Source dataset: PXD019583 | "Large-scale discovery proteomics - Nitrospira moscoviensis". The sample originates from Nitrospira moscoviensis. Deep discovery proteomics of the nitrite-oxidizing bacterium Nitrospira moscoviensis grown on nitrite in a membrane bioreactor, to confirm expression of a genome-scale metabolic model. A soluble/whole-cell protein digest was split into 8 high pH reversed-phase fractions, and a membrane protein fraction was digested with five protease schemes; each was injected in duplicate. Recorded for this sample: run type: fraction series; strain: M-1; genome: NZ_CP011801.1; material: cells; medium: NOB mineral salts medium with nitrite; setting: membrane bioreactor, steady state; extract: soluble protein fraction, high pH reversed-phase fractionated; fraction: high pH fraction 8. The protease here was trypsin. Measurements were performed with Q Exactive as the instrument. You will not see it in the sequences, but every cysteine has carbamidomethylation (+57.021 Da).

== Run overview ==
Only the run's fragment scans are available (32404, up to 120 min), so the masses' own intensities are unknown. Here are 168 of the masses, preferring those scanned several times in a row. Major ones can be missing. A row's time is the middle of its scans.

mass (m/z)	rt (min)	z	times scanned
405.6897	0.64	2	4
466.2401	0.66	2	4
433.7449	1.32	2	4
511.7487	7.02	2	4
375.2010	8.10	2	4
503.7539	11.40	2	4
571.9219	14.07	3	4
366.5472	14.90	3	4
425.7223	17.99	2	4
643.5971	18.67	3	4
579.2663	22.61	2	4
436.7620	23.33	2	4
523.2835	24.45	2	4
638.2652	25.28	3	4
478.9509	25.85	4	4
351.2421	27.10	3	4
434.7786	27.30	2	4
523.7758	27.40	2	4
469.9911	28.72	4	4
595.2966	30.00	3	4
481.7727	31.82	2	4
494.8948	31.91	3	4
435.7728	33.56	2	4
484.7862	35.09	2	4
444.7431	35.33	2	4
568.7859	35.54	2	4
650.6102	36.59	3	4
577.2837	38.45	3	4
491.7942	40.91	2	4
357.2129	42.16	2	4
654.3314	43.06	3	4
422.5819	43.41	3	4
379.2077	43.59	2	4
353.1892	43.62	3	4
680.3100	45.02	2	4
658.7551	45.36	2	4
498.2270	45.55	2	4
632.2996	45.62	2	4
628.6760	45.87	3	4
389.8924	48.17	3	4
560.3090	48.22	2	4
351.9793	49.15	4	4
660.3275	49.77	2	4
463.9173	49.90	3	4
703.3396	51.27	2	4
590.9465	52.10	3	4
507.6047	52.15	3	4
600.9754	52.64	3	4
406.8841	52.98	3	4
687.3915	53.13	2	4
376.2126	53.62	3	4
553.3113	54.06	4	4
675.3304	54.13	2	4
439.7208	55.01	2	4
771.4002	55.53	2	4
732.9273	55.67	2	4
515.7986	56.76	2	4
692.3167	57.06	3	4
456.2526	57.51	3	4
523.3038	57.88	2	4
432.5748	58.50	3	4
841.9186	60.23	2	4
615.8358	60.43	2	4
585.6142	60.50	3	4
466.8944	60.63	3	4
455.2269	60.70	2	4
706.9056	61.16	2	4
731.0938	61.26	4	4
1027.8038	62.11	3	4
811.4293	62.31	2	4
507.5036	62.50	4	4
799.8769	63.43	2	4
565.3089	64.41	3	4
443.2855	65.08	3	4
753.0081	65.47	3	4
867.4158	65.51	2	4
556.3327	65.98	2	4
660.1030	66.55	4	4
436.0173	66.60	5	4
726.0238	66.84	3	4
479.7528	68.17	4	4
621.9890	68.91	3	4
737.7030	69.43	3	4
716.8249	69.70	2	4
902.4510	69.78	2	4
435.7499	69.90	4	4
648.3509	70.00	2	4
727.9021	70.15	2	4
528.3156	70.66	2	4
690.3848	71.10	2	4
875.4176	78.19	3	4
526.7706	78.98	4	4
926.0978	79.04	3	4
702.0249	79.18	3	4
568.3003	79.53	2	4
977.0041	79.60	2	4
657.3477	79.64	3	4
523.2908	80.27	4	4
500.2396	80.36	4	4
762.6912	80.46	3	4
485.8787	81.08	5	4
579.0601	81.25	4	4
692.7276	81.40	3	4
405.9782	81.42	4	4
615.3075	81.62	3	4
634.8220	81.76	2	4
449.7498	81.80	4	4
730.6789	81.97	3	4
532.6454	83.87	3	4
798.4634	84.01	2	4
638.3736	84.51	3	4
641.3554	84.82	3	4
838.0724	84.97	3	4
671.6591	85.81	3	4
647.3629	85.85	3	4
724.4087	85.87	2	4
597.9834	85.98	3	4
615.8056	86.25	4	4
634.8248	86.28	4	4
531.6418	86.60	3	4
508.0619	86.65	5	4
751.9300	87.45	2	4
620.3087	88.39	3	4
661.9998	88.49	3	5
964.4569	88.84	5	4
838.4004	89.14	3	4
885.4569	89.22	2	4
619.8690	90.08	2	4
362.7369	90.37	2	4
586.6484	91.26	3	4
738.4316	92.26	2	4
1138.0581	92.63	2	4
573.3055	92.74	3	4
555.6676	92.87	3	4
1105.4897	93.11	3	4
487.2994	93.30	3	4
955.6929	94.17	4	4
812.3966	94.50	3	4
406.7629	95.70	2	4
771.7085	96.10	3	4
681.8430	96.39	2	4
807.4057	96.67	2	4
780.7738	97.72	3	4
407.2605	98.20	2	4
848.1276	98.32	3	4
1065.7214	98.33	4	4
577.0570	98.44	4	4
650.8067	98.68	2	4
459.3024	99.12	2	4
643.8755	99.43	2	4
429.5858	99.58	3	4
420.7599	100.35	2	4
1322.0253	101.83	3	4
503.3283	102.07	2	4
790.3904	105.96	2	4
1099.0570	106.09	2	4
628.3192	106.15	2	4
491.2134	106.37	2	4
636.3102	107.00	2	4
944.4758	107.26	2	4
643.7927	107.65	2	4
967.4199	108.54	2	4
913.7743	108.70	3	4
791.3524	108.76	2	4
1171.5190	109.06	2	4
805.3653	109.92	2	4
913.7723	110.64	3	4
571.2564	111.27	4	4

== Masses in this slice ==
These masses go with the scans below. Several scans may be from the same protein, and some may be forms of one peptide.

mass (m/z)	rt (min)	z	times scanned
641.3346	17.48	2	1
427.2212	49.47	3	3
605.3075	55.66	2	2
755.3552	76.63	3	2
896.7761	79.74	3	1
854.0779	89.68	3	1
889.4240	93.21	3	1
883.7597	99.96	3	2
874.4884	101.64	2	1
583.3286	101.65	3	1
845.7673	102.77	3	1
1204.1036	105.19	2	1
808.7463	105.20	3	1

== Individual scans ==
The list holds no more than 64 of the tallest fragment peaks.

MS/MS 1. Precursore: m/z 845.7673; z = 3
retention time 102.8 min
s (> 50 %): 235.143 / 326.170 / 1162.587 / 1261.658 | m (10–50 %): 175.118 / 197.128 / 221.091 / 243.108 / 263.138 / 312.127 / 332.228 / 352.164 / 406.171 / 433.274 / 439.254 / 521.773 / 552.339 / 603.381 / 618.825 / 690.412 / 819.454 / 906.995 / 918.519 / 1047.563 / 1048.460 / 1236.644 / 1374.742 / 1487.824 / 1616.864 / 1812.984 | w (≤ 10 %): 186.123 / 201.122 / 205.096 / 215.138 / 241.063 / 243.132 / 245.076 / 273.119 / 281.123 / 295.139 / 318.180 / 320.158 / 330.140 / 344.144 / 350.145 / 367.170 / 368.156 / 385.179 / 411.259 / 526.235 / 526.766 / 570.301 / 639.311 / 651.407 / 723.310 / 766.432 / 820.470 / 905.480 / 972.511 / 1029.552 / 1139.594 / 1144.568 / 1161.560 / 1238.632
Peak assignments:
  332.228 y3
  433.274 y4
  603.381 y6
  690.412 y7
  819.454 y8
  918.519 y9
  1047.563 y10
  1162.587 y11
  1261.658 y12
  1374.742 y13
  1487.824 y14
  1616.864 y15
  1812.984 y17
  906.995 y17 2+
  972.511 y18 2+
  263.138 b2
  320.158 b3
  723.310 b7
  1048.460 b10
  1161.560 b11
  1029.552 y10-H2O
  1144.568 y11-H2O
  235.143 a2
  186.123 int GK
  197.128 int PV
  215.138 int LT
  221.091 int YG
  243.108 int GGQ
  243.132 int EL
  245.076 int DE
  273.119 int GQS
  326.170 int PVE
  330.140 int GGQS
  344.144 int VDE
  406.171 int YGGQ
  439.254 int PVEL
  552.339 int PVELI
  651.407 int PVELIV
Possible sequences:
1) VYGGQSMPVELIVDEVESGLTGKK [99%]
Source protein: Pyruvate:ferredoxin oxidoreductase alpha subunit (forA, A0A0K2G835)
Looks chimeric with: FGFLLDALEYGAPPHGGIAFGLDR/3 at m/z 845.10, with y1 175.118, b2 205.096, b3 352.164, y9 905.480, y11 1139.594, y12 1236.644

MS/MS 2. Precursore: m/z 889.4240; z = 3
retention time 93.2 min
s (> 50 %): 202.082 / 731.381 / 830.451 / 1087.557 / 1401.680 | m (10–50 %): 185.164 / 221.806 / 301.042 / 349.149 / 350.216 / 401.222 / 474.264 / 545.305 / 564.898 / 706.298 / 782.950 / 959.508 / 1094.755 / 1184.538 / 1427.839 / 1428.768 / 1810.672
Peak assignments:
  474.264 y4
  545.305 y5
  731.381 y6
  830.451 y7
  959.508 y8
  1087.557 y9
  1401.680 y11
  202.082 b2
  349.149 b3
Possible sequences:
1) SNFM[+15.9949]AYNIHAVWQQEVWAAVER at M+1 [85%]
Source protein: Pyruvate:ferredoxin oxidoreductase alpha subunit (forA, A0A0K2G835)

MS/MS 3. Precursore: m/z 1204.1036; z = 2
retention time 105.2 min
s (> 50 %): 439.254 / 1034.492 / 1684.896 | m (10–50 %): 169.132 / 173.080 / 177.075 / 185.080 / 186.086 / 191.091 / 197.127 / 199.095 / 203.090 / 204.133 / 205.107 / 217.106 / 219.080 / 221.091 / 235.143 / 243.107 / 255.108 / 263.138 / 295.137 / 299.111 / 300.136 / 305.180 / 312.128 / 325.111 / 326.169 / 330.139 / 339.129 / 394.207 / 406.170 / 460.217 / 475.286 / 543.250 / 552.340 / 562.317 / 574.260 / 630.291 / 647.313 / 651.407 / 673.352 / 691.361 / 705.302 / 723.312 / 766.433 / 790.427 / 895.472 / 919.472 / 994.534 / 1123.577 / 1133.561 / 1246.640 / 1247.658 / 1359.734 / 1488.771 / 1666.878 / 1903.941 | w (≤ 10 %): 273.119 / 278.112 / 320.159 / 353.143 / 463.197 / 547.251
Against scan 1, this peptide measures about 128.09 Da lighter. Recurring here: scan 1's b2, b3 and b7. Moved by the same mass: scan 1's y3 to 204.133 (y2 here), y4 to 305.180 (y3 here), y6 to 475.286 (y5 here), y7 to 562.317 (y6 here), y8 to 691.361 (y7 here).
Peak assignments:
  204.133 y2
  305.180 y3
  475.286 y5
  562.317 y6
  691.361 y7
  790.427 y8
  919.472 y9
  1034.492 y10
  1133.561 y11
  1246.640 y12
  1359.734 y13
  1488.771 y14
  1684.896 y16
  263.138 b2
  320.159 b3
  723.312 b7
  673.352 y7-H2O
  1666.878 y16-H2O
  574.260 b6-H2O
  705.302 b7-H2O
  235.143 a2
  169.132 int PV-CO
  186.086 int GQ
  197.127 int PV
  219.080 int SM
  221.091 int YG
  243.107 int GGQ
  255.108 int GQS-H2O
  273.119 int GQS
  278.112 int YGG
  326.169 int PVE
  330.139 int GGQS
  406.170 int YGGQ
  439.254 int PVEL
  552.340 int PVELI
  651.407 int PVELIV
Possible sequences:
1) VYGGQSMPVELIVDEVESGLTGK [99%]
Source protein: Pyruvate:ferredoxin oxidoreductase alpha subunit (forA, A0A0K2G835)

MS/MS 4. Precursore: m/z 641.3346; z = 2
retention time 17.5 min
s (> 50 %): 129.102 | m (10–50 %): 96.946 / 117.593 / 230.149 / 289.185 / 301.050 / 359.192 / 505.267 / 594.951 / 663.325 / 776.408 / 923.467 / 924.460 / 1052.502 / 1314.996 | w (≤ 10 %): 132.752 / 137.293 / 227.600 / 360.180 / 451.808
Peak assignments:
  289.185 y3
  505.267 y5
  663.325 y7
  776.408 y8
  923.467 y9
  230.149 b2
  359.192 b3
  129.102 y1-H2O
Possible sequences:
1) TKEFITGSEAAK [99%]
Source protein: Pyruvate:ferredoxin oxidoreductase alpha subunit (forA, A0A0K2G835)

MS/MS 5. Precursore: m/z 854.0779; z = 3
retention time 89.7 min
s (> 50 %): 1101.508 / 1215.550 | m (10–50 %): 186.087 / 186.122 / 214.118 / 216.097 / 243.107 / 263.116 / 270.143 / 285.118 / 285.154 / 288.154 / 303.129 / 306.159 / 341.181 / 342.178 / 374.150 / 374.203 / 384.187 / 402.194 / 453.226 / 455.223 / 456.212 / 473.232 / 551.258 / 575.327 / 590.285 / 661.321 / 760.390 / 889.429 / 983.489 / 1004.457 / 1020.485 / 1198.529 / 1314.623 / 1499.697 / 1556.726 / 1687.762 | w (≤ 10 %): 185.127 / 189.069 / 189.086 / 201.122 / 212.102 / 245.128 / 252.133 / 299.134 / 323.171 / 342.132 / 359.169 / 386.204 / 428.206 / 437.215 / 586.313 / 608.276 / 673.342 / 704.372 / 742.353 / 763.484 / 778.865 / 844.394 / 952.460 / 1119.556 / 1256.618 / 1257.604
Peak assignments:
  306.159 y2
  453.226 y3
  590.285 y4
  661.321 y5
  889.429 y7
  1004.457 y8
  1101.508 y9
  551.258 y9 2+
  1215.550 y10
  608.276 y10 2+
  1314.623 y11
  1499.697 y13
  1556.726 y14
  778.865 y14 2+
  1687.762 y15
  844.394 y15 2+
  189.086 b2
  303.129 b3
  402.194 b4
  473.232 b5
  586.313 b6
  673.342 b7
  760.390 b8
  1198.529 y10-NH3
  285.118 b3-H2O
  384.187 b4-H2O
  455.223 b5-H2O
  456.212 b5-NH3
  374.203 a4
  185.127 int AL
  186.087 int GQ
  186.122 int NV-CO
  189.069 int MG
  201.122 int LS
  212.102 int NP
  214.118 int NV
  216.097 int TN
  243.107 int GGQ
  245.128 int IM
  270.143 int LSS-H2O
  285.154 int NVA
  288.154 int LSS
  342.178 int QVN
  374.150 int MGGQ
  386.204 int TNVA
  437.215 int EVAH
Possible sequences:
1) STNVALSSIMGGQVNPDEVAHFMR [99%]
Source protein: Pyruvate:ferredoxin oxidoreductase alpha subunit (forA, A0A0K2G835)

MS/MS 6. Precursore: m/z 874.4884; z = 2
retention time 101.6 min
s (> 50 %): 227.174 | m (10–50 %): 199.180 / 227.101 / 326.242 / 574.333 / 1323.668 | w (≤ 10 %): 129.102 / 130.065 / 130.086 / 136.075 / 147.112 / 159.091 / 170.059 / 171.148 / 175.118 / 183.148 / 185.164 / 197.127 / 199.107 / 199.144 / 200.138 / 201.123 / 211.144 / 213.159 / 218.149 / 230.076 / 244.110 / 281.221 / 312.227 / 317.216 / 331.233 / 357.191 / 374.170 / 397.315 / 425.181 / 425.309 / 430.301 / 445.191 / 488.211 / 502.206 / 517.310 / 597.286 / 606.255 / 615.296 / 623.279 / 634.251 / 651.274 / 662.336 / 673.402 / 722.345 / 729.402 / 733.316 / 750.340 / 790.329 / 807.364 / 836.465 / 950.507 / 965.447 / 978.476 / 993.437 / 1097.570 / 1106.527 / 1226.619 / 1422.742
Peak assignments:
  147.112 y1
  218.149 y2
  331.233 y3
  517.310 y4
  574.333 y5
  673.402 y6
  836.465 y7
  950.507 y8
  1097.570 y9
  1226.619 y10
  1323.668 y11
  662.336 y11 2+
  1422.742 y12
  227.174 b2
  326.242 b3
  425.309 b4
  129.102 y1-H2O
  130.086 y1-NH3
  200.138 y2-H2O
  201.123 y2-NH3
  199.180 a2
  397.315 a4
  171.148 int VV-CO
  185.164 int IV-CO
  197.127 int VP
  199.107 int PE-CO
  199.144 int VV
  213.159 int IV
  227.101 int PE
  312.227 int IVV
  357.191 int GWL
  374.170 int PEF
  425.181 int FNY
  488.211 int PEFN
  651.274 int PEFNY
  750.340 int PEFNYV
  136.075 immonium Y
  159.091 immonium W
Possible sequences:
1) LIVVPEFNYVGWLAK [99%]
Source protein: Pyruvate:ferredoxin oxidoreductase alpha subunit (forA, A0A0K2G835)

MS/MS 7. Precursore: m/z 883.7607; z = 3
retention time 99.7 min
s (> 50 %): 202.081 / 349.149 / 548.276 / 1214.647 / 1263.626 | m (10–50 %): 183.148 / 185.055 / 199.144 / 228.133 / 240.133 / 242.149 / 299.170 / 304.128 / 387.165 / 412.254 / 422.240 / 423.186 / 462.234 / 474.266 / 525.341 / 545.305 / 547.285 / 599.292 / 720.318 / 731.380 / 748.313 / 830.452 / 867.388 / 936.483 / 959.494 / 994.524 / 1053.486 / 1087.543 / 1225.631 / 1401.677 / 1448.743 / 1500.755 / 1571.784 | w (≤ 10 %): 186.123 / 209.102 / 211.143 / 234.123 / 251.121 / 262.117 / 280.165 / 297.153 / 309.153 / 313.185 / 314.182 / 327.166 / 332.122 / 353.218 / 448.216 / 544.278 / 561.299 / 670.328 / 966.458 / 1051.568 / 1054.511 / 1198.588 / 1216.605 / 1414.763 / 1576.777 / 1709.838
Peak assignments:
  474.266 y4
  545.305 y5
  731.380 y6
  830.452 y7
  959.494 y8
  1087.543 y9
  544.278 y9 2+
  1401.677 y11
  1500.755 y12
  1571.784 y13
  202.081 b2
  349.149 b3
  1198.588 y10-NH3
  185.055 b2-NH3
  332.122 b3-NH3
  242.149 int AAV
  462.234 int AYNI
Possible sequences:
1) SNFMAYNIHAVWQQEVWAAVER [99%]
Source protein: Pyruvate:ferredoxin oxidoreductase alpha subunit (forA, A0A0K2G835)
Looks chimeric with: VVSNFIVQALQGKPLSVFGDGSQTR/3 at m/z 883.14, with b2 199.144, b5 547.285, y5 548.276, y8 867.388, y9 966.458, y10 1053.486, y12 1263.626, y14 1448.743

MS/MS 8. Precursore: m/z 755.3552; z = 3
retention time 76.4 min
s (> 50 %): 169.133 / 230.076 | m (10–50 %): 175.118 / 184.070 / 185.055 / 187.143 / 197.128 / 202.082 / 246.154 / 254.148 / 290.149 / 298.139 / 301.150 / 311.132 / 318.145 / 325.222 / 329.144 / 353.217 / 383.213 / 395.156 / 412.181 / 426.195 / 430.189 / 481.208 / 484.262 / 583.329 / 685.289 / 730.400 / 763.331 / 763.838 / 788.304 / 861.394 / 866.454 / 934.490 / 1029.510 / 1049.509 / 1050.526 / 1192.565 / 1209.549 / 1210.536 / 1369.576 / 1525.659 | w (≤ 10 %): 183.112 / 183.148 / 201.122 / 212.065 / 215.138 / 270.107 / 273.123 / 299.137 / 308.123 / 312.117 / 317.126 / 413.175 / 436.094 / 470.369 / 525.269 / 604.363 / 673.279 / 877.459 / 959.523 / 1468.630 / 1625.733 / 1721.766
Peak assignments:
  175.118 y1
  246.154 y2
  383.213 y3
  484.262 y4
  583.329 y5
  730.400 y6
  877.459 y7
  934.490 y8
  1049.509 y9
  525.269 y9 2+
  1209.549 y10
  1369.576 y11
  685.289 y11 2+
  1468.630 y12
  1525.659 y13
  763.331 y13 2+
  1721.766 y15
  861.394 y15 2+
  230.076 b2
  329.144 b3
  430.189 b4
  212.065 b2-H2O
  311.132 b3-H2O
  312.117 b3-NH3
  412.181 b4-H2O
  202.082 a2
  301.150 a3
  169.133 int PV-CO
  183.112 int VT-H2O
  187.143 int TL-CO
  197.128 int PV
  201.122 int VT
  215.138 int TL
  254.148 int PVG
  317.126 int GVC
  353.217 int PVGV
  436.094 int CCD
  673.279 int PVGVCC
  763.838 y13 2+ M+1
Possible sequences:
1) NDVTLPVGVCCDGFFVTHAR [99%]
Source protein: Pyruvate:ferredoxin oxidoreductase alpha subunit (forA, A0A0K2G835)

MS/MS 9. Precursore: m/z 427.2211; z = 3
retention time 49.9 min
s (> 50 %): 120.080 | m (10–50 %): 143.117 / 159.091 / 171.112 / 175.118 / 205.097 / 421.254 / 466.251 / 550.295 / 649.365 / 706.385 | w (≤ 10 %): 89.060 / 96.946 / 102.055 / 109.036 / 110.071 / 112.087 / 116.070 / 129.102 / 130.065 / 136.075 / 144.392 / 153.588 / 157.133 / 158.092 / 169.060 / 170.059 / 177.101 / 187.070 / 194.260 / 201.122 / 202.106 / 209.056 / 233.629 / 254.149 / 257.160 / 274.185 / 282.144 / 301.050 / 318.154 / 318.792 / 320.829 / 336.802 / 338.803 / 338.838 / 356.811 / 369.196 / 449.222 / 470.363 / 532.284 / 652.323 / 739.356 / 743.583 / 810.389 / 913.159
Peak assignments:
  175.118 y1
  369.196 y3
  466.251 y4
  233.629 y4 2+
  652.323 y5
  739.356 y6
  810.389 y7
  171.112 b2
  158.092 y1-NH3
  449.222 y4-NH3
  318.154 y5-NH3 2+
  282.144 b3-H2O
  143.117 a2
  102.055 immonium E
  110.071 immonium H
  112.087 immonium R-NH3
  159.091 immonium W
Possible sequences:
1) GLEGIASWPGHR [99%]
Source protein: Pyruvate:ferredoxin oxidoreductase alpha subunit (forA, A0A0K2G835)
Looks chimeric with: FGVEFVR/2 at m/z 427.23, with b2 205.097, y2 274.185, y3 421.254, y4 550.295, y5 649.365, y6 706.385

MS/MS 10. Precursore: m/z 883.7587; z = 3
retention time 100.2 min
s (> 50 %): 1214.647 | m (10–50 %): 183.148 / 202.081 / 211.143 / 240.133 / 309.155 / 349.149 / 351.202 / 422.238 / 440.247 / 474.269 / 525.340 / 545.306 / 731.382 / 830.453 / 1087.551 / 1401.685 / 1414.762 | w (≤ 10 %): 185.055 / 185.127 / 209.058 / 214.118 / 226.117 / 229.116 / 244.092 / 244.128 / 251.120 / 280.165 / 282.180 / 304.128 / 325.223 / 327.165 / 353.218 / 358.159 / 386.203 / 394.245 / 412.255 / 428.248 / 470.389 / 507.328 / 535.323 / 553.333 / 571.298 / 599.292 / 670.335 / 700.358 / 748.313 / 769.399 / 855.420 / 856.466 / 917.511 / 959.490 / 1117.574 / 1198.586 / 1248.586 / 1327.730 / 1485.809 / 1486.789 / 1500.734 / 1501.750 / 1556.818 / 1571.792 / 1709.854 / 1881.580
The same precursor as scan 7 and at about the same time. Recurring here: that scan's y4, y5, y6, y7, y8, y9, y11 and y13.
Peak assignments:
  474.269 y4
  545.306 y5
  731.382 y6
  830.453 y7
  959.490 y8
  1087.551 y9
  1401.685 y11
  1571.792 y13
  202.081 b2
  349.149 b3
  1248.586 b11
  386.203 y3-NH3
  1198.586 y10-NH3
  185.055 b2-NH3
Possible sequences:
1) SNFMAYNIHAVWQQEVWAAVER [99%]
Source protein: Pyruvate:ferredoxin oxidoreductase alpha subunit (forA, A0A0K2G835)
Looks chimeric with: LPAASLPAESAITAWLR/2 at m/z 883.99, with b2 211.143, b3 282.180, b4 353.218, b5 440.247, b6 553.333, y11 1214.647, y12 1327.730, y13 1414.762, y14 1485.809

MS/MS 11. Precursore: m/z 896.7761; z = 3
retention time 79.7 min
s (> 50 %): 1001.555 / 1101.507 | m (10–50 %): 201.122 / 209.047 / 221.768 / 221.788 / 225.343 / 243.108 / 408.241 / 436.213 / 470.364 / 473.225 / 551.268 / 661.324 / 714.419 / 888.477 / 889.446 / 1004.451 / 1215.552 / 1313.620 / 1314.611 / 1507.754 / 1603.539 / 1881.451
Against scan 5, the neutral mass is about 128.09 Da heavier. Recurring here: scan 5's y5, y7, y8, y9, y9 2+, y10 and y11. Shifted by that mass: that scan's b6 to 714.419 (b7 here), b8 to 888.477 (b9 here).
Peak assignments:
  661.324 y5
  889.446 y7
  1004.451 y8
  1101.507 y9
  551.268 y9 2+
  1215.552 y10
  1314.611 y11
  714.419 b7
  888.477 b9
  1001.555 b10
  436.213 y7-H2O 2+
  201.122 int LS
  243.108 int GGQ
Possible sequences:
1) KSTNVALSSIMGGQVNPDEVAHFMR [90%]
Source protein: Pyruvate:ferredoxin oxidoreductase alpha subunit (forA, A0A0K2G835)

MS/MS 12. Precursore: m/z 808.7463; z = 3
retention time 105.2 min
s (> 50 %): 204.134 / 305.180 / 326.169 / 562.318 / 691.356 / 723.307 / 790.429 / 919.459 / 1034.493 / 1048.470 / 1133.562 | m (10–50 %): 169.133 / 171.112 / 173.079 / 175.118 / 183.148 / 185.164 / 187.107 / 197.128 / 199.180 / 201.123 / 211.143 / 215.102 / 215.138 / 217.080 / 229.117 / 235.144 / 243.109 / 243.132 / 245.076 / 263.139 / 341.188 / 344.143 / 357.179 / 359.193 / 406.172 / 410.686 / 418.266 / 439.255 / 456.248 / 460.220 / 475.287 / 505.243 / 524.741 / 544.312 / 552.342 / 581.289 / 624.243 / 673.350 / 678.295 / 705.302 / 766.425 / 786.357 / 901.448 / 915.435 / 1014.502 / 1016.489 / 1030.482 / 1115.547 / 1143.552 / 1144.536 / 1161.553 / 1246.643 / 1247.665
Peak assignments:
  204.134 y2
  305.180 y3
  418.266 y4
  475.287 y5
  562.318 y6
  691.356 y7
  790.429 y8
  919.459 y9
  1034.493 y10
  1133.562 y11
  1246.643 y12
  263.139 b2
  505.243 b5
  187.107 y2-NH3
  201.123 y4-NH3 2+
  544.312 y6-H2O
  673.350 y7-H2O
  901.448 y9-H2O
  1016.489 y10-H2O
  1115.547 y11-H2O
  235.144 a2
  169.133 int PV-CO
  171.112 int GL
  197.128 int PV
  215.102 int VD
  215.138 int LT
  217.080 int ES
  229.117 int VE
  243.109 int GGQ
  243.132 int EL
  245.076 int DE
  326.169 int PVE
  344.143 int VDE
  359.193 int SGLT
  406.172 int YGGQ
  439.255 int PVEL
  552.342 int PVELI
Possible sequences:
1) VYGGQSM[+15.9949]PVELIVDEVESGLTGK at M+1 [65%]
2) VYGGQSMP[+15.9949]VELIVDEVESGLTGK at M+1 [20%]
Source protein: Pyruvate:ferredoxin oxidoreductase alpha subunit (forA, A0A0K2G835)

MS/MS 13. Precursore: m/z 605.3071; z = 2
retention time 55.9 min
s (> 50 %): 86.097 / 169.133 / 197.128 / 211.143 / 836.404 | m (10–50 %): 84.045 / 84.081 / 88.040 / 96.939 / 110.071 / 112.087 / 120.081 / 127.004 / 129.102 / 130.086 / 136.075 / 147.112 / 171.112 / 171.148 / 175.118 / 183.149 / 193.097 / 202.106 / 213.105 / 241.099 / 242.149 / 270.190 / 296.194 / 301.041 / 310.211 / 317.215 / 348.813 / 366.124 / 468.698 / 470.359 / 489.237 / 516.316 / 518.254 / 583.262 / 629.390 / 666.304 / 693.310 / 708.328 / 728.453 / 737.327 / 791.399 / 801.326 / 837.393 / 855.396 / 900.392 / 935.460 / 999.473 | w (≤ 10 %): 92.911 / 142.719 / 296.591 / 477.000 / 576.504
Peak assignments:
  175.118 y1
  583.262 y4
  801.326 y6
  900.392 y7
  999.473 y8
  211.143 b2
  310.211 b3
  666.304 y5-CH4SO
  836.404 y7-CH4SO
  183.149 a2
  296.194 int PVV
  86.097 immonium L/I
  112.087 immonium R-NH3
  120.081 immonium F
Possible sequences:
1) LPVVAM[+15.9949]FTCR [99%]
Source protein: Pyruvate:ferredoxin oxidoreductase alpha subunit (forA, A0A0K2G835)

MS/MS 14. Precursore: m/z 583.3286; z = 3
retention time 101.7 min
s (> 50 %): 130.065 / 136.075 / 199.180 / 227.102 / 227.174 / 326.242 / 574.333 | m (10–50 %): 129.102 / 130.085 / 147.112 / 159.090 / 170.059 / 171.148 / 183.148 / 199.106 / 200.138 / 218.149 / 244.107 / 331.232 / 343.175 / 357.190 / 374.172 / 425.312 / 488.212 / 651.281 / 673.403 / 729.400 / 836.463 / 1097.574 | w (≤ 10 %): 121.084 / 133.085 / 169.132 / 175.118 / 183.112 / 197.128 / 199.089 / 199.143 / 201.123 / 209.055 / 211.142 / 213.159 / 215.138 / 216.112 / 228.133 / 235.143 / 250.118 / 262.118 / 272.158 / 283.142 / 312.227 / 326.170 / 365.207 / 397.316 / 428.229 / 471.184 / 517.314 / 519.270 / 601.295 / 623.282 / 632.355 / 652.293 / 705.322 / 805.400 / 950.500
Same neutral mass as scan 6, in a different charge state and at about the same time. Shared peaks include scan 6's y2, y3, y4, y5, y6, y7, y8 and y9.
Peak assignments:
  147.112 y1
  218.149 y2
  331.232 y3
  517.314 y4
  574.333 y5
  673.403 y6
  836.463 y7
  950.500 y8
  1097.574 y9
  227.174 b2
  326.242 b3
  425.312 b4
  129.102 y1-H2O
  130.085 y1-NH3
  200.138 y2-H2O
  201.123 y2-NH3
  199.180 a2
  397.316 a4
  169.132 int VP-CO
  171.148 int VV-CO
  197.128 int VP
  199.106 int PE-CO
  199.143 int VV
  213.159 int IV
  216.112 int GW-CO
  227.102 int PE
  244.107 int GW
  262.118 int FN
  312.227 int IVV
  326.170 int VPE
  343.175 int VGW
  357.190 int GWL
  374.172 int PEF
  428.229 int GWLA
  488.212 int PEFN
  136.075 immonium Y
  159.090 immonium W
Possible sequences:
1) LIVVPEFNYVGWLAK [99%]
Source protein: Pyruvate:ferredoxin oxidoreductase alpha subunit (forA, A0A0K2G835)

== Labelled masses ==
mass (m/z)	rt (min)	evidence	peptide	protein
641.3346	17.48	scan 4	TKEFITGSEAAK	forA
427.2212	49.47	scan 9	GLEGIASWPGHR	forA
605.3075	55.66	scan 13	LPVVAM[+15.9949]FTCR	forA
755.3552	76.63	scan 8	NDVTLPVGVCCDGFFVTHAR	forA
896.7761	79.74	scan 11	KSTNVALSSIMGGQVNPDEVAHFMR	forA
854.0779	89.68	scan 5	STNVALSSIMGGQVNPDEVAHFMR	forA
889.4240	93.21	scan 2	SNFM[+15.9949]AYNIHAVWQQEVWAAVER at M+1	forA
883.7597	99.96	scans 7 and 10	SNFMAYNIHAVWQQEVWAAVER	forA
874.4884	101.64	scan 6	LIVVPEFNYVGWLAK	forA
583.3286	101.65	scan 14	LIVVPEFNYVGWLAK	forA
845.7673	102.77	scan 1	VYGGQSMPVELIVDEVESGLTGKK	forA
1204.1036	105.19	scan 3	VYGGQSMPVELIVDEVESGLTGK	forA
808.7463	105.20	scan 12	VYGGQSM[+15.9949]PVELIVDEVESGLTGK at M+1 (site uncertain)	forA

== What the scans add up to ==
- Scans 1, 2, 3, 4, 5, 6, 7, 8, 9, 10, 11, 12, 13 and 14: 10 peptides of Pyruvate:ferredoxin oxidoreductase alpha subunit (forA, A0A0K2G835). These scans cover residues 51-62, 135-156, 204-223, 266-287, 361-375 and 395-442 of its 444 residues.